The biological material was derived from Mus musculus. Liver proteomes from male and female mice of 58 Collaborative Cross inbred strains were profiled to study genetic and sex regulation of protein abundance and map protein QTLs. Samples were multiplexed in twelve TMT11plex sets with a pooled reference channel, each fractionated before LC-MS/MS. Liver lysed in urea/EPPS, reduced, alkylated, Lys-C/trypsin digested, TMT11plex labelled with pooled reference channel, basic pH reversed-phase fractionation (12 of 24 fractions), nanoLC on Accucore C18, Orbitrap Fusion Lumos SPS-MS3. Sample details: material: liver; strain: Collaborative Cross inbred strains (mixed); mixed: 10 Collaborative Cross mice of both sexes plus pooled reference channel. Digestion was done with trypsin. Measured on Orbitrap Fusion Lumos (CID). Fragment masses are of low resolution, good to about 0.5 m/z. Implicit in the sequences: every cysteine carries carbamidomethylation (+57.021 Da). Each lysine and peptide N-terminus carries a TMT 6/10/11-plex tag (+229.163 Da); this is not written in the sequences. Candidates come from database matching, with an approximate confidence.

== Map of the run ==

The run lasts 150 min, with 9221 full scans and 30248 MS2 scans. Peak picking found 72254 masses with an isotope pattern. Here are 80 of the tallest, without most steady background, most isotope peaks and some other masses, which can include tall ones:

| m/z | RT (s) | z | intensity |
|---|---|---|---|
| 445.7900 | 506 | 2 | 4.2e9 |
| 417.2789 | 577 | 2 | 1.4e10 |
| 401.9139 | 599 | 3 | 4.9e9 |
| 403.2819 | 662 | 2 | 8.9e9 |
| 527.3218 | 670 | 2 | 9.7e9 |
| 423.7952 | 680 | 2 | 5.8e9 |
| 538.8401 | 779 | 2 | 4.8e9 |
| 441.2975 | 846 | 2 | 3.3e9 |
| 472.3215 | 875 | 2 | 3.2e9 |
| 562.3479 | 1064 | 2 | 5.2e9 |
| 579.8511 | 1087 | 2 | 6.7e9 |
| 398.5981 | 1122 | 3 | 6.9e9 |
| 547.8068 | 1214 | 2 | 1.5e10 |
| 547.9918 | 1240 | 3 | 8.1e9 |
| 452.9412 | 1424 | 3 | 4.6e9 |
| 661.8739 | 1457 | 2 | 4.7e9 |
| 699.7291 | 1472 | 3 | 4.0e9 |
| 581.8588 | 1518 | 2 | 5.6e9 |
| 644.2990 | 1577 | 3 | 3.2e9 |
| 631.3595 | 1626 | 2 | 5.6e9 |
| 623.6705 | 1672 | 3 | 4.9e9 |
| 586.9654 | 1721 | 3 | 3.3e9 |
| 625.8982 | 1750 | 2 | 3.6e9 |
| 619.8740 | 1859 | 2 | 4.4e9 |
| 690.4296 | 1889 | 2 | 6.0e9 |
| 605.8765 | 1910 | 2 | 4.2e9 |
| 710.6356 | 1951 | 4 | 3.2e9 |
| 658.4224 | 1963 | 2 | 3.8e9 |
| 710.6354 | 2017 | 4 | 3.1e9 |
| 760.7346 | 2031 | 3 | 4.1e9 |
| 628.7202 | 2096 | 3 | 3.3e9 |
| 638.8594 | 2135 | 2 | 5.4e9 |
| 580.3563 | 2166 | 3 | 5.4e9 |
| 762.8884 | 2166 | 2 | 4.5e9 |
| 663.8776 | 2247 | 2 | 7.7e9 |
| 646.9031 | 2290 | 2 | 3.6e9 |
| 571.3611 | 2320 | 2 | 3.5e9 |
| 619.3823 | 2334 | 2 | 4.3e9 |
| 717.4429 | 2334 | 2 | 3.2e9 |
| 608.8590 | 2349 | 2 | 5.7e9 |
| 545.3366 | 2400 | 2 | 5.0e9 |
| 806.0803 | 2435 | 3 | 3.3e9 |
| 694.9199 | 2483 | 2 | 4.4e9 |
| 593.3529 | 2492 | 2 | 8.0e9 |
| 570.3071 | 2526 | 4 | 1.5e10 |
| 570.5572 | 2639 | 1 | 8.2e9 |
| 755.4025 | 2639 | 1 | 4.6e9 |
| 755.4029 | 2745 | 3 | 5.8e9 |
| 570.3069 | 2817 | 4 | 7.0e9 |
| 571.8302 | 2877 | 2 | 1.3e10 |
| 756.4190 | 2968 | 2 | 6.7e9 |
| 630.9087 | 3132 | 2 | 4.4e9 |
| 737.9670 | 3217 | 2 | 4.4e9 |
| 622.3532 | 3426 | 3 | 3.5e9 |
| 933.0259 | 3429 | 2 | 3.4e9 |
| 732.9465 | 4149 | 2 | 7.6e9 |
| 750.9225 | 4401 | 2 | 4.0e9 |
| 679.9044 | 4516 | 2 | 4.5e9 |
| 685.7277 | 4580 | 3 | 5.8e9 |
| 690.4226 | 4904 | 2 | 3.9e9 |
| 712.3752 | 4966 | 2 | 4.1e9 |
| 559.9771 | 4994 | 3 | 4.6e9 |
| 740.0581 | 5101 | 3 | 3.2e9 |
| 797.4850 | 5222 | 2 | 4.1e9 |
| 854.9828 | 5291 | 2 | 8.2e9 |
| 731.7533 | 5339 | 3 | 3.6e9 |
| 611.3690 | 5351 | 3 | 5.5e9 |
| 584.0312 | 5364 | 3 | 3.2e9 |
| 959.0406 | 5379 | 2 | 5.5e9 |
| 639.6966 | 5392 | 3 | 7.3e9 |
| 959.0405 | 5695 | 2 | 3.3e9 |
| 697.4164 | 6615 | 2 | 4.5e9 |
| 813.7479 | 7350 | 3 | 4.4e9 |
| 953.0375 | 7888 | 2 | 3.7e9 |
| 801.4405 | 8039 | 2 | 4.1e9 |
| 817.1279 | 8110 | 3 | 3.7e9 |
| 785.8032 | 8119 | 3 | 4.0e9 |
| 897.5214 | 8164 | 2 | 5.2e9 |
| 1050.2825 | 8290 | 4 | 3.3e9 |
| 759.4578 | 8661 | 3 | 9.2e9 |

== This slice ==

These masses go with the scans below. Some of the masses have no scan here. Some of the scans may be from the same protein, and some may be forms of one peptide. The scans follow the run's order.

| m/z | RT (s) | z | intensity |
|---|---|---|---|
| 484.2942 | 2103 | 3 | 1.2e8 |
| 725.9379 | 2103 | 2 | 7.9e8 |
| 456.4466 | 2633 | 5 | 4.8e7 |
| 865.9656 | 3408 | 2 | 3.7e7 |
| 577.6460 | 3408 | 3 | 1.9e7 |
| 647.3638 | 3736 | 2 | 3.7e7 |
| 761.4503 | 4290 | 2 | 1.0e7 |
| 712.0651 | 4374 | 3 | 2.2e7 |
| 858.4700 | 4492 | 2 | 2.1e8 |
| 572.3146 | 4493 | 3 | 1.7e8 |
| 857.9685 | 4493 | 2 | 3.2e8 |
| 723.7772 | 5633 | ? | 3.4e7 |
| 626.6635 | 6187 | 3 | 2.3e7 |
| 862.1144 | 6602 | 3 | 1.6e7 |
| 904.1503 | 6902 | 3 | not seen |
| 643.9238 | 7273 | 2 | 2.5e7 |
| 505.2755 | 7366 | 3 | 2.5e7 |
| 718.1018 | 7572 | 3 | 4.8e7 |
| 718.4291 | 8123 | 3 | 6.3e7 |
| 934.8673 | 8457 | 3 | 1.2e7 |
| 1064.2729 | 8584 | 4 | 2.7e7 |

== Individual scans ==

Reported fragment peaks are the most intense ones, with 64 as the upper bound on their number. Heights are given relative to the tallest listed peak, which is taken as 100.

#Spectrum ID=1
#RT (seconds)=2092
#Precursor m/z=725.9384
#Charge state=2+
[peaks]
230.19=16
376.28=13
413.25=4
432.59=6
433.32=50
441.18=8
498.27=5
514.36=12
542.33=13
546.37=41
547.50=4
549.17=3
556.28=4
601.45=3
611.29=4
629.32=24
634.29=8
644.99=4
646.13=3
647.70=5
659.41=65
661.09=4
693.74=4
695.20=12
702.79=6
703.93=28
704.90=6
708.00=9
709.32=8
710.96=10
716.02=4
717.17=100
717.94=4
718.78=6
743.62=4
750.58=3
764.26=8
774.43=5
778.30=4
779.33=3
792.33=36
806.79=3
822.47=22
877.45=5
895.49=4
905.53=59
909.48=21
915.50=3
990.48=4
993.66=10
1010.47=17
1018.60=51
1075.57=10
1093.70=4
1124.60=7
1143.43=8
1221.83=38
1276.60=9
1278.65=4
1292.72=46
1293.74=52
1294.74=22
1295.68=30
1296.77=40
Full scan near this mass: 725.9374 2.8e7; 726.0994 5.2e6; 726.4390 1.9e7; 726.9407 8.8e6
Peak labels:
376.28  y1
413.25  a2
433.32  y2
441.18  b2
514.36  a3
542.33  b3
546.37  y3
547.50  y3 M+1
611.29  b4-H2O
629.32  b4
659.41  y4
717.17  precursor-H2O++
774.43  b5-H2O
792.33  b5
822.47  y5
877.45  a6
905.53  b6
909.48  y6
993.66  y7-NH3
1010.47  y7
1018.60  b7
1075.57  b8
1124.60  y8
Proposed sequence: PNTSYIIGK
Match probability: 99%
Alternative assignments: none close

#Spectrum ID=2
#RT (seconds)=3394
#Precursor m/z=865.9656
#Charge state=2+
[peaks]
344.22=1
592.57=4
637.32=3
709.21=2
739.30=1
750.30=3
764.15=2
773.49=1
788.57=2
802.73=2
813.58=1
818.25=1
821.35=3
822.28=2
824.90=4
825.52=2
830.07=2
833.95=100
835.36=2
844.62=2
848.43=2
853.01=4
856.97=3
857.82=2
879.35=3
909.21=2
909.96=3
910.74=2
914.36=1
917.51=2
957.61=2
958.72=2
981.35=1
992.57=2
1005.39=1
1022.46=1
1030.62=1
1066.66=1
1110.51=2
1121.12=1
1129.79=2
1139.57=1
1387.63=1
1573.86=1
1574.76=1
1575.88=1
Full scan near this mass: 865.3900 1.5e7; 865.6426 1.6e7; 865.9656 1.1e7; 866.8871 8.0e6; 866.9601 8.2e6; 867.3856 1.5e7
Peak labels:
592.57  b3
637.32  y3
750.30  y4
856.97  precursor-H2O++
879.35  y5
Proposed sequence: NTM[Oxidation]FLEICTK
Match probability: 99%
Alternative assignments: none close

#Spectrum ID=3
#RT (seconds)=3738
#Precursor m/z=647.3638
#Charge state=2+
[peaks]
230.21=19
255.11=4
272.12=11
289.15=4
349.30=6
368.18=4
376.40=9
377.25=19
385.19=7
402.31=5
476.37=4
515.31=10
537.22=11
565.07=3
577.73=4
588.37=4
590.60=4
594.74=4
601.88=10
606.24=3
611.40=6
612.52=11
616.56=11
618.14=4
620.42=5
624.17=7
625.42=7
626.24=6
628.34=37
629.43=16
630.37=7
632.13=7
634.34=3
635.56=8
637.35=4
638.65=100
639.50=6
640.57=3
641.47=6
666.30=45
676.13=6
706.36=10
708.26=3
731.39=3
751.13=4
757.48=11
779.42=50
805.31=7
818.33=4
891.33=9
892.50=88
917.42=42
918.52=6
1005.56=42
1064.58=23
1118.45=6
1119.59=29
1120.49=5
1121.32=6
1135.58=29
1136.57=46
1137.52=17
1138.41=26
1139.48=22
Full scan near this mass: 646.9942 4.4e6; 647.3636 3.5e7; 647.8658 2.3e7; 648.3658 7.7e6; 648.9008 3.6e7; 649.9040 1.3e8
Peak labels:
272.12  y2-NH3
289.15  y2
349.30  a1
377.25  b1
385.19  y3-NH3
402.31  y3
515.31  y4
537.22  b2
611.40  y5-NH3
628.34  y5
629.43  y5 M+1
638.65  precursor-H2O++
666.30  b3
757.48  y6
779.42  b4
892.50  b5
917.42  y7
918.52  y7 M+1
1005.56  b6
1119.59  b7
1120.49  b7 M+1
Proposed sequence: FCELLINR
Match probability: 99%
Alternative assignments: none close

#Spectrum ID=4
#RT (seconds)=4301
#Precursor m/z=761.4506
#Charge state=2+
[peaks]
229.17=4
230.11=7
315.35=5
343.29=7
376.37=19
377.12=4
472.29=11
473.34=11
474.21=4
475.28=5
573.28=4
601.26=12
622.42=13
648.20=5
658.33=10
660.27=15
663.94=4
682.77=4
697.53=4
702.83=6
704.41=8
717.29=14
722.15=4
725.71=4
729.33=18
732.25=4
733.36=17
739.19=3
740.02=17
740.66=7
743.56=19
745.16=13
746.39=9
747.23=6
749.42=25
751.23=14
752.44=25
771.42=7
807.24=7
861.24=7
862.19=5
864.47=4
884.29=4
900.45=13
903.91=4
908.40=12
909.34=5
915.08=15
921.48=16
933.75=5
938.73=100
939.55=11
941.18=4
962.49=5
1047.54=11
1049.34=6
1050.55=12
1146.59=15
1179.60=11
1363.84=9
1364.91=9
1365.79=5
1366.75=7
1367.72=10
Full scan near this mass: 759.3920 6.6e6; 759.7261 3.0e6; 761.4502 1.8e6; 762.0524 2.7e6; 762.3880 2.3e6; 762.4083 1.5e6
Peak labels:
315.35  a1
343.29  b1
376.37  y1 or y4++
472.29  b2
475.28  y2
573.28  a3
601.26  b3
622.42  y3
658.33  b4
733.36  y4-H2O
752.44  precursor-H2O++
771.42  b5
864.47  y5
900.45  b6
921.48  y6
1047.54  b7
1050.55  y7
1146.59  b8
1179.60  y8
Proposed sequence: IEEGIEFVK
Match probability: 99%
Alternative assignments: none close

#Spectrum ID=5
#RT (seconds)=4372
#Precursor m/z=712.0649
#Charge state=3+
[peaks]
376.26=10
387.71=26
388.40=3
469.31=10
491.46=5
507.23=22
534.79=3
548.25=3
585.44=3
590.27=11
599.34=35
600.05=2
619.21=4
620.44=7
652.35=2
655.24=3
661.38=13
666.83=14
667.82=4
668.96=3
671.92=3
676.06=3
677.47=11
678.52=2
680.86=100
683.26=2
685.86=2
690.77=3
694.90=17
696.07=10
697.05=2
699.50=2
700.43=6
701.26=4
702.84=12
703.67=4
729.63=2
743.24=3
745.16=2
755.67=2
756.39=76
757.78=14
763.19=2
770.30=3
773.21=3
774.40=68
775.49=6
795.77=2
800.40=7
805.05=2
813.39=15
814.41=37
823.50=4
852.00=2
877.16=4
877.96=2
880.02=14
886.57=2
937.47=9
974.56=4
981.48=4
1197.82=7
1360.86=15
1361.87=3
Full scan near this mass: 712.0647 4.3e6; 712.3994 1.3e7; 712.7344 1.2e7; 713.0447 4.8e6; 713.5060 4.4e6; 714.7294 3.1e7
Peak labels:
376.26  y1
387.71  y5++
469.31  y6++
491.46  b7++
507.23  y2
534.79  b8++
590.27  b9-H2O++
599.34  b9++
620.44  y3
661.38  y10++
677.47  y4
678.52  y4 M+1
680.86  b10++
700.43  b4
729.63  b11++
756.39  y5-H2O
757.78  b12++
774.40  y5
775.49  y5 M+1
813.39  b5
814.41  b13++
880.02  b14++
937.47  y6
981.48  b7
1197.82  b9
1360.86  b10
1361.87  b10 M+1
Proposed sequence: HIYGLPASEYPGLMK
Match probability: 99%
Alternative assignments: none close

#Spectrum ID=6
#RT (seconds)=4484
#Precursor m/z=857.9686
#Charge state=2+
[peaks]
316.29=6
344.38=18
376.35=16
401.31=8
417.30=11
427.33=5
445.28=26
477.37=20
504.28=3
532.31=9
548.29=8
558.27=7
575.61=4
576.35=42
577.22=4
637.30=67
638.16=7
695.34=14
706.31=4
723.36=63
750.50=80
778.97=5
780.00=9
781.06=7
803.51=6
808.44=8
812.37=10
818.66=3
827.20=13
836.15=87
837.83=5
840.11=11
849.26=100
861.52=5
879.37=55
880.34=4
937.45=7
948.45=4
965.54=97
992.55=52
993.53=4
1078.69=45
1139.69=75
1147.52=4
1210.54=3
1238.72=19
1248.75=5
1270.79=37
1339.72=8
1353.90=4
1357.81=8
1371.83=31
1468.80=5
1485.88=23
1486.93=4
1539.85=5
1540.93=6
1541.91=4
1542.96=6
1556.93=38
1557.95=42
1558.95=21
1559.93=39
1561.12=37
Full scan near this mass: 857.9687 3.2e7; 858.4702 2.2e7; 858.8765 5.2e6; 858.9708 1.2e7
Against scan 2, the neutral mass is about 15.99 Da lighter. The peaks in common include scan 2's y3, y4 and y5. Shifted by that mass: that scan's b3 to 576.35.
Peak labels:
316.29  a1
344.38  b1
376.35  y1
417.30  a2
427.33  b2-H2O
445.28  b2
477.37  y2
548.29  a3
558.27  b3-H2O
576.35  b3
577.22  b3 M+1
637.30  y3
638.16  y3 M+1
695.34  a4
706.31  b4-NH3
723.36  b4
750.50  y4
808.44  a5
818.66  b5-H2O
849.26  precursor-H2O++
861.52  y5-H2O
879.37  y5
880.34  y5 M+1
937.45  a6
948.45  b6-NH3
965.54  b6
992.55  y6
993.53  y6 M+1
1078.69  b7
1139.69  y7
1238.72  b8
1270.79  y8
1339.72  b9
1353.90  y9-H2O
1371.83  y9
Proposed sequence: NTMFLEICTK
Match probability: 99%
Alternative assignments: none close

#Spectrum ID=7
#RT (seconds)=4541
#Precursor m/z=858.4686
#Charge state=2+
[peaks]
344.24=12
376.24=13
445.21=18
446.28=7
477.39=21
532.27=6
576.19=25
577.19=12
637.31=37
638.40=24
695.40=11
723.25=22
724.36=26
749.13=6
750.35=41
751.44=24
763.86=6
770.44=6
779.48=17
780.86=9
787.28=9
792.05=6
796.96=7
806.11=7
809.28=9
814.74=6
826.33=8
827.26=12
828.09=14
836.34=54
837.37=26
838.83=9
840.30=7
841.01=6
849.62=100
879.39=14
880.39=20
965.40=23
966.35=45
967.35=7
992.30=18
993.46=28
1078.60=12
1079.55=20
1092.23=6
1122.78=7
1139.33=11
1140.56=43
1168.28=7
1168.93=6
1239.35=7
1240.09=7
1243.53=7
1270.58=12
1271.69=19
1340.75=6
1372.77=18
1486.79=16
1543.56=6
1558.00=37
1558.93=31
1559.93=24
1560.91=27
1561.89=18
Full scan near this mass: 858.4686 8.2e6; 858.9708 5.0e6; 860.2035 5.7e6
Peak labels:
344.24  b1
376.24  y1
445.21  b2
446.28  b2 M+1
477.39  y2
576.19  b3
577.19  b3 M+1
637.31  y3
723.25  b4
750.35  y4
751.44  y4 M+1
836.34  b5
837.37  b5 M+1
879.39  y5
965.40  b6
1078.60  b7
1270.58  y8
Proposed sequence: NTMFLEICTK isolated at M+1
Match probability: 98%
Alternative assignments: none close

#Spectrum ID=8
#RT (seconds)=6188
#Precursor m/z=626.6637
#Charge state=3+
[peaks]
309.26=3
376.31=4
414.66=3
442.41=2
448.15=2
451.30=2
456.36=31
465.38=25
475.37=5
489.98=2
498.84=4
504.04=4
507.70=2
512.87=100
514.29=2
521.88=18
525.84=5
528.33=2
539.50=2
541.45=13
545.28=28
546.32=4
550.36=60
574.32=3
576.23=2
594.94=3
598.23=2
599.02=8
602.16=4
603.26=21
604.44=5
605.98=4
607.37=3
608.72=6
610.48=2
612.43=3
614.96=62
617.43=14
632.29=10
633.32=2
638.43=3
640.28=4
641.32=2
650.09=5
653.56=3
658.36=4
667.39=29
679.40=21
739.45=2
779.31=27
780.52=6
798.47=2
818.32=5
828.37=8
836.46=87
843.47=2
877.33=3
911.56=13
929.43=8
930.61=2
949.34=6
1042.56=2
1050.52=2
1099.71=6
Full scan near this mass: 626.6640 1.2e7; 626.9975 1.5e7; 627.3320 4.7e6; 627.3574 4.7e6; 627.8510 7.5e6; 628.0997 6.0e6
Peak labels:
448.15  y3
465.38  b6++
475.37  y8++
512.87  b7-H2O++
521.88  b7++
525.84  y9++
541.45  b8-H2O++
545.28  y4
546.32  y4 M+1
550.36  b8++
603.26  b3
604.44  b3 M+1
614.96  b9-H2O++
632.29  y5
633.32  y5 M+1
638.43  y11++
667.39  b10++
779.31  y6
818.32  y7-H2O
828.37  b5
836.46  y7
911.56  b6-H2O
929.43  b6
930.61  b6 M+1
949.34  y8
1042.56  b7
1050.52  y9
Proposed sequence: PFEPQTLGFSPSWR
Match probability: 99%
Alternative assignments: none close

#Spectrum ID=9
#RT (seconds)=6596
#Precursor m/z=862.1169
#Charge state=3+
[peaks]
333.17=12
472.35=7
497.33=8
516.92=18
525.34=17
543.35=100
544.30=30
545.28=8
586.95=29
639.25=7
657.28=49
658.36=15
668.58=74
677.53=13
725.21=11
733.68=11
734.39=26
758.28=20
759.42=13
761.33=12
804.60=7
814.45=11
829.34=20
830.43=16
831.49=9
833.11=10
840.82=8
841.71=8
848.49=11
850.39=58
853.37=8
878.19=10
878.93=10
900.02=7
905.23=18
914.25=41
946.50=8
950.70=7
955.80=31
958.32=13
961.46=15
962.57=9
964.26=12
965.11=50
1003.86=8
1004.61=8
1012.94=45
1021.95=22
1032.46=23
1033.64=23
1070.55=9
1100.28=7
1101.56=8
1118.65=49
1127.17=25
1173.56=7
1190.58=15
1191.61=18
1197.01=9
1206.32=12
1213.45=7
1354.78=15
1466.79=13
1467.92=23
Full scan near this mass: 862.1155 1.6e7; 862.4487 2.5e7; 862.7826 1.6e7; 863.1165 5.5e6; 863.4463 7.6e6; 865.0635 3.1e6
Peak labels:
333.17  y3
497.33  b3
516.92  b8++
543.35  y5
544.30  y5 M+1
639.25  y6-H2O
657.28  y6
658.36  y6 M+1
668.58  b11-H2O++
677.53  b11++
758.28  y7
759.42  y7 M+1
761.33  b5
829.34  y8
848.49  b6
878.93  b14++
914.25  b15++
955.80  b16-H2O++
958.32  y9
961.46  b7
962.57  b7 M+1
1004.61  a8
1021.95  b17++
1032.46  b8
1118.65  y10
1173.56  b10-NH3
1190.58  b10
1213.45  y11-H2O
1466.79  b12
Proposed sequence: GPITYSLAGTYICEATNPIGTR
Match probability: 99%
Alternative assignments: none close

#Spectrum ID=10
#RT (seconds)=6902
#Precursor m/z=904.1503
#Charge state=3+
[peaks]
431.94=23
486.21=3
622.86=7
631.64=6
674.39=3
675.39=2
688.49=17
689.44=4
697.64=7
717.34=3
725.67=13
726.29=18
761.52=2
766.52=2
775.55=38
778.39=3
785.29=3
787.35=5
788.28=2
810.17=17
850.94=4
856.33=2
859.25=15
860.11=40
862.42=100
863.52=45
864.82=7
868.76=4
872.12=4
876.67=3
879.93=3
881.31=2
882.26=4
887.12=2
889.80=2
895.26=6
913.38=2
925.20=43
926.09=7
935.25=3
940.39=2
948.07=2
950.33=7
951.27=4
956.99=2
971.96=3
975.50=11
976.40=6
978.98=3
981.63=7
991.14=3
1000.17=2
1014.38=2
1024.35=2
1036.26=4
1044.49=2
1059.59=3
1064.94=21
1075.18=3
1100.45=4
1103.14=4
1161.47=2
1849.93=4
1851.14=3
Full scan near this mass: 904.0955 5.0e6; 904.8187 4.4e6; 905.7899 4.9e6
Peak labels:
431.94  y5++
674.39  b4
688.49  b10-H2O++
726.29  b11++
775.55  y12++ or b12++
787.35  b5
788.28  b5 M+1
810.17  b13-H2O++
859.25  b14-H2O++
862.42  y5
863.52  y5 M+1
925.20  b15++
950.33  b6
951.27  b6 M+1
975.50  y6
976.40  y6 M+1
Proposed sequence: QNMAIYNPTMGVSVLPPYEK
Match probability: 90%
Alternative assignments: none close

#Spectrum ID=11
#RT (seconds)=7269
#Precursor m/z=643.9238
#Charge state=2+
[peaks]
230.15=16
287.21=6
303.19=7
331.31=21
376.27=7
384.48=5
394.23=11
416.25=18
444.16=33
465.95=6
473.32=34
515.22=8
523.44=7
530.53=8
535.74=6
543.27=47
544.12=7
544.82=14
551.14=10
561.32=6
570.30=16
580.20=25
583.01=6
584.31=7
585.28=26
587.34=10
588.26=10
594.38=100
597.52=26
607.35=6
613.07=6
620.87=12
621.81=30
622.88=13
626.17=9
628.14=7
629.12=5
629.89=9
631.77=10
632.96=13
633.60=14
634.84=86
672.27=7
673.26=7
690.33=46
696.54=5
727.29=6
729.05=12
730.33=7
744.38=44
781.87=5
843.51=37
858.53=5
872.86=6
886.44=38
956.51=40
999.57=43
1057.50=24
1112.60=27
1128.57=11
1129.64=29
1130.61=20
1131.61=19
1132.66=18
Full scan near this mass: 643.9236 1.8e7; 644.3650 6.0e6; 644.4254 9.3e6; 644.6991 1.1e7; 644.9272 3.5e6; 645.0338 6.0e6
Peak labels:
303.19  a1
416.25  a2
444.16  b2
515.22  a3
543.27  b3
544.12  b3 M+1
580.20  y5-NH3
634.84  precursor-H2O++
672.27  b4-H2O
690.33  b4
727.29  y6-NH3
744.38  y6
843.51  y7
858.53  a6
886.44  b6
956.51  y8
999.57  b7
1112.60  b8
Proposed sequence: TLVFPVLIR
Match probability: 99%
Alternative assignments: none close

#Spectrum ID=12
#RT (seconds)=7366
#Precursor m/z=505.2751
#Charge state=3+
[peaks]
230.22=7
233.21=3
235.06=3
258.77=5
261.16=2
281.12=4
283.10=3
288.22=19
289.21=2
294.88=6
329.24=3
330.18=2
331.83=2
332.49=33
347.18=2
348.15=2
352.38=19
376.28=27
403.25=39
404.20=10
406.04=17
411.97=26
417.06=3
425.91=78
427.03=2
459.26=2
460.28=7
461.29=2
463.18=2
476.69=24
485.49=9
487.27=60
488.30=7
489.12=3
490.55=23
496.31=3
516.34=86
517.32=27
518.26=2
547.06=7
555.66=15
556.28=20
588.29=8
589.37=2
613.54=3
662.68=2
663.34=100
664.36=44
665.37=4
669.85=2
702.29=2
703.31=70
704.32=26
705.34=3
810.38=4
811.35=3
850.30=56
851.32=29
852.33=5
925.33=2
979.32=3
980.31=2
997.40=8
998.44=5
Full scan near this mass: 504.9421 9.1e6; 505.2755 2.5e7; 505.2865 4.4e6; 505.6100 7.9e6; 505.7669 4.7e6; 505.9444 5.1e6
Peak labels:
258.77  y4++
288.22  y2
329.24  b1
332.49  y5++
352.38  b4++
403.25  y3
404.20  y3 M+1
406.04  y6++
425.91  b5++
460.28  b2
461.29  b2 M+1
516.34  y4
517.32  y4 M+1
556.28  b7++
588.29  b3
589.37  b3 M+1
663.34  y5
664.36  y5 M+1
669.85  b9++
703.31  b4
704.32  b4 M+1
810.38  y6
811.35  y6 M+1
850.30  b5
851.32  b5 M+1
925.33  y7
997.40  b6
998.44  b6 M+1
Proposed sequence: VMQDFFIDLR isolated at M+1
Match probability: 99%
Alternative assignments: none close

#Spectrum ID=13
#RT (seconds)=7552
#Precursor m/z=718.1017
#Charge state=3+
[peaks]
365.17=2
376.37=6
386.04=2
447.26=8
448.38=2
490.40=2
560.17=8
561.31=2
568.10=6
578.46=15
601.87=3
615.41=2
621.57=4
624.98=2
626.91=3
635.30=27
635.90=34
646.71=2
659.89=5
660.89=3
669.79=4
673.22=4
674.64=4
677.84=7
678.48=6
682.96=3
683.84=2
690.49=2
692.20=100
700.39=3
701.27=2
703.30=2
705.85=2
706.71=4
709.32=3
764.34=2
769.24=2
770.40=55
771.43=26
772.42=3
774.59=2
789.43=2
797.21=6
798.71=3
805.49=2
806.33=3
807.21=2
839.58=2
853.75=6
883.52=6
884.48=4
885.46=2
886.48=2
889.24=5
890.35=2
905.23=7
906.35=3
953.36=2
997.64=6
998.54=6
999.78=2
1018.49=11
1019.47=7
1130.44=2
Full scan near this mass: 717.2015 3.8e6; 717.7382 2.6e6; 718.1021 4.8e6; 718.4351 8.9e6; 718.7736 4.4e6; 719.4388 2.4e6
Peak labels:
376.37  y1
447.26  y2
448.38  y2 M+1
560.17  y3
561.31  y3 M+1
578.46  b8++
635.30  b9++
692.20  b10++
770.40  y5
771.43  y5 M+1
806.33  b5
807.21  b5 M+1
883.52  y6
884.48  y6 M+1
997.64  y7
1018.49  b7
1019.47  b7 M+1
Proposed sequence: NEVSFVIHNLPIIAK
Match probability: 99%
Alternative assignments: none close

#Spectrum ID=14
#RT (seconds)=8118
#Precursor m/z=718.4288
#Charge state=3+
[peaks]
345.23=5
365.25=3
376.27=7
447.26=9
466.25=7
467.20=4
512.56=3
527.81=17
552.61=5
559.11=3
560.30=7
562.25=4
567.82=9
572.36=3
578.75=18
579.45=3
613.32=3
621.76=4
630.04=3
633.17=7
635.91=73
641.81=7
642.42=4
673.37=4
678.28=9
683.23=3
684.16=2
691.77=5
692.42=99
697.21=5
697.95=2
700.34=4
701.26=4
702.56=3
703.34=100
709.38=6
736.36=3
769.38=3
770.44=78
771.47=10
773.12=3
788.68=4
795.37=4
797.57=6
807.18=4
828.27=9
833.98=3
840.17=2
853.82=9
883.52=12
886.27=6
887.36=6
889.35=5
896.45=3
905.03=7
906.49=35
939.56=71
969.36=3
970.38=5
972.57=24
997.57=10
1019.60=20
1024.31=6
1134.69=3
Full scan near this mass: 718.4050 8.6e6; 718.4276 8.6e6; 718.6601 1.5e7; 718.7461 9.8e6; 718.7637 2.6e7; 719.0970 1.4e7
Relative to scan 13, this peptide measures about 0.98 Da heavier. Shared peaks include scan 13's b8++, b10++, y1, y2, y3, y5, y6 and y7.
Peak labels:
345.23  b1
376.27  y1
447.26  y2
527.81  y12+++
560.30  y3
567.82  y8++
578.75  b8++
635.91  b9++
673.37  y4
692.42  b10++
770.44  y5
771.47  y5 M+1
797.57  b12++
853.82  b13++
883.52  y6
905.03  y14++
906.49  b6
997.57  y7
1019.60  b7
1134.69  y8
Proposed sequence: N[Deamidated]EVSFVIHNLPIIAK
Match probability: 98%
Alternative assignments: none close

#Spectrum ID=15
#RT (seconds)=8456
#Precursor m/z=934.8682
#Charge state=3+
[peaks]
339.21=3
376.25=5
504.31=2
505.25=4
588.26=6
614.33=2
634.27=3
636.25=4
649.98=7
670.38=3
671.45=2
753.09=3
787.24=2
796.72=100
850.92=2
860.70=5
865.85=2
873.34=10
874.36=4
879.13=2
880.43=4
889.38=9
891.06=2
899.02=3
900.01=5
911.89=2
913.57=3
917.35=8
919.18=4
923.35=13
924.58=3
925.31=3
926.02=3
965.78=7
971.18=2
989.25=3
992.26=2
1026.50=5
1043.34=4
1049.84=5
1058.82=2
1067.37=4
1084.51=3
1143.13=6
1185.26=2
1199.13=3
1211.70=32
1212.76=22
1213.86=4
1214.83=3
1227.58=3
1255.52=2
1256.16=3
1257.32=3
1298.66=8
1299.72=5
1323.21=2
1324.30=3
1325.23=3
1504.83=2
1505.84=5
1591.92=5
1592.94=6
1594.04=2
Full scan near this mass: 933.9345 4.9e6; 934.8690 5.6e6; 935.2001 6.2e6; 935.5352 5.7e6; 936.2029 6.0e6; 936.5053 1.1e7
Peak labels:
376.25  y1
504.31  y2
588.26  b3
649.98  y9++
796.72  y12++
860.70  y13++
873.34  b6
874.36  b6 M+1
917.35  y14++
1084.51  b18-H2O++
1211.70  b9
1212.76  b9 M+1
1298.66  y9
1299.72  y9 M+1
1504.83  b12
1591.92  y12
Proposed sequence: NMLPSTPLQPPVPNLLEDIQK
Match probability: 90%
Alternative assignments: none close

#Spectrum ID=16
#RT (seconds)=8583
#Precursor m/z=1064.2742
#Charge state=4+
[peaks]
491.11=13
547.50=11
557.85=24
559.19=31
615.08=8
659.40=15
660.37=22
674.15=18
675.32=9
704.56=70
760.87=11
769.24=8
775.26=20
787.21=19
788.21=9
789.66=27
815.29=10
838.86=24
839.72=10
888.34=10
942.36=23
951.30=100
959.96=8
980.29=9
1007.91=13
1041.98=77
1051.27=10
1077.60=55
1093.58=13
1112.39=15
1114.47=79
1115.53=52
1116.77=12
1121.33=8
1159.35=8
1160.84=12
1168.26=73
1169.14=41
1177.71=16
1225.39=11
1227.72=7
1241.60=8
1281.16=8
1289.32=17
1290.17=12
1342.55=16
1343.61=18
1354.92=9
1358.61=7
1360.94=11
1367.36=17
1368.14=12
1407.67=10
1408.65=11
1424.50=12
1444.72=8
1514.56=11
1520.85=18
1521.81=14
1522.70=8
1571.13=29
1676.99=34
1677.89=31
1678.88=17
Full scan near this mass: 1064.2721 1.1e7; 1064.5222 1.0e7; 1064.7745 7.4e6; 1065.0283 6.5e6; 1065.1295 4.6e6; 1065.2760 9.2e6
Peak labels:
557.85  y10++
559.19  y5
660.37  y6
704.56  b10++
775.26  y7
815.29  b5-H2O
888.34  y8
980.29  b6
1007.91  y18++
1041.98  y19-H2O++ or b16++
1051.27  y19++
1093.58  b7
1114.47  y10
1115.53  y10 M+1
1168.26  y21++
1225.39  y22++ or b20++
1227.72  y11
1289.32  y23++
1342.55  y12
1367.36  y25++
1407.67  b10
1520.85  b11
1521.81  b11 M+1
1676.99  b13
1677.89  b13 M+1
Proposed sequence: NCSQNFLSQVLGVQNYASIPQTMTDLPELDTPESAR isolated at M+1
Match probability: 40%
Alternative assignments: NCSQNFLSQVLGVQN[Deamidated]YASIPQTMTDLPELDTPESAR 35%; NCSQNFLSQVLGVQ[Deamidated]NYASIPQTMTDLPELDTPESAR 10%; NCSQNFLSQ[Deamidated]VLGVQNYASIPQTMTDLPELDTPESAR 5%
Either deamidation, or the instrument picked a heavier isotope.

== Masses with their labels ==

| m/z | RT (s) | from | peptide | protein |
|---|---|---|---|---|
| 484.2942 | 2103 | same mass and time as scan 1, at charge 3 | PNTSYIIGK | C3 |
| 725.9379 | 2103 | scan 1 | PNTSYIIGK | C3 |
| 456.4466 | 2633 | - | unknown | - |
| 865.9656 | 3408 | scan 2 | NTM[Oxidation]FLEICTK | C3 |
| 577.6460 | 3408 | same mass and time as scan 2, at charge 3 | NTM[Oxidation]FLEICTK | C3 |
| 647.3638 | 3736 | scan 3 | FCELLINR | Ankhd1 |
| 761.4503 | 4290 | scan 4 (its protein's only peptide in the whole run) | IEEGIEFVK | Ppwd1 (rests on one peptide) |
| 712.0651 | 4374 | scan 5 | HIYGLPASEYPGLMK | Pipox |
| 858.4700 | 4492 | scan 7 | NTMFLEICTK isolated at M+1 | C3 |
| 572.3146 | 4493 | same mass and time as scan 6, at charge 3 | NTMFLEICTK | C3 |
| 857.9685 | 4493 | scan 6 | NTMFLEICTK | C3 |
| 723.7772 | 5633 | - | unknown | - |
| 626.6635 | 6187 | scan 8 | PFEPQTLGFSPSWR | Sephs2 |
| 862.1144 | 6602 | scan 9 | GPITYSLAGTYICEATNPIGTR | Nectin1 |
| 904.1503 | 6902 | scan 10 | QNMAIYNPTMGVSVLPPYEK | Nectin1 |
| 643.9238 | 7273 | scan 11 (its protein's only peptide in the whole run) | TLVFPVLIR | Srd5a1 (rests on one peptide) |
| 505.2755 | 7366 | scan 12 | VMQDFFIDLR isolated at M+1 | C3 |
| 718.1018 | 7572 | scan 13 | NEVSFVIHNLPIIAK | Sephs2 |
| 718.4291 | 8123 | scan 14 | N[Deamidated]EVSFVIHNLPIIAK | Sephs2 |
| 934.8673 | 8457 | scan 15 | NMLPSTPLQPPVPNLLEDIQK | Sec24a |
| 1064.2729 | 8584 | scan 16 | NCSQNFLSQVLGVQNYASIPQTMTDLPELDTPESAR isolated at M+1 (uncertain) | Sec24a |

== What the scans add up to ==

- Scans 1, 2, 6, 7 and 12: 3 peptides of Complement C3 (C3, P01027). These scans cover residues 825-834, 1382-1391 and 1616-1624 of its 1663 residues.
- Scans 8, 13 and 14: 2 peptides of Selenide, water dikinase 2 (Sephs2, P97364). These scans cover residues 40-53 and 338-352 of its 452 residues.
- Scans 9 and 10: 2 peptides of Nectin-1 (Nectin1, Q9JKF6). These scans cover residues 76-95 and 304-325 of its 515 residues.
- Scans 15 and 16: 2 peptides of Protein transport protein Sec24A (Sec24a, Q3U2P1). These scans cover residues 355-375 and 996-1031 of its 1090 residues.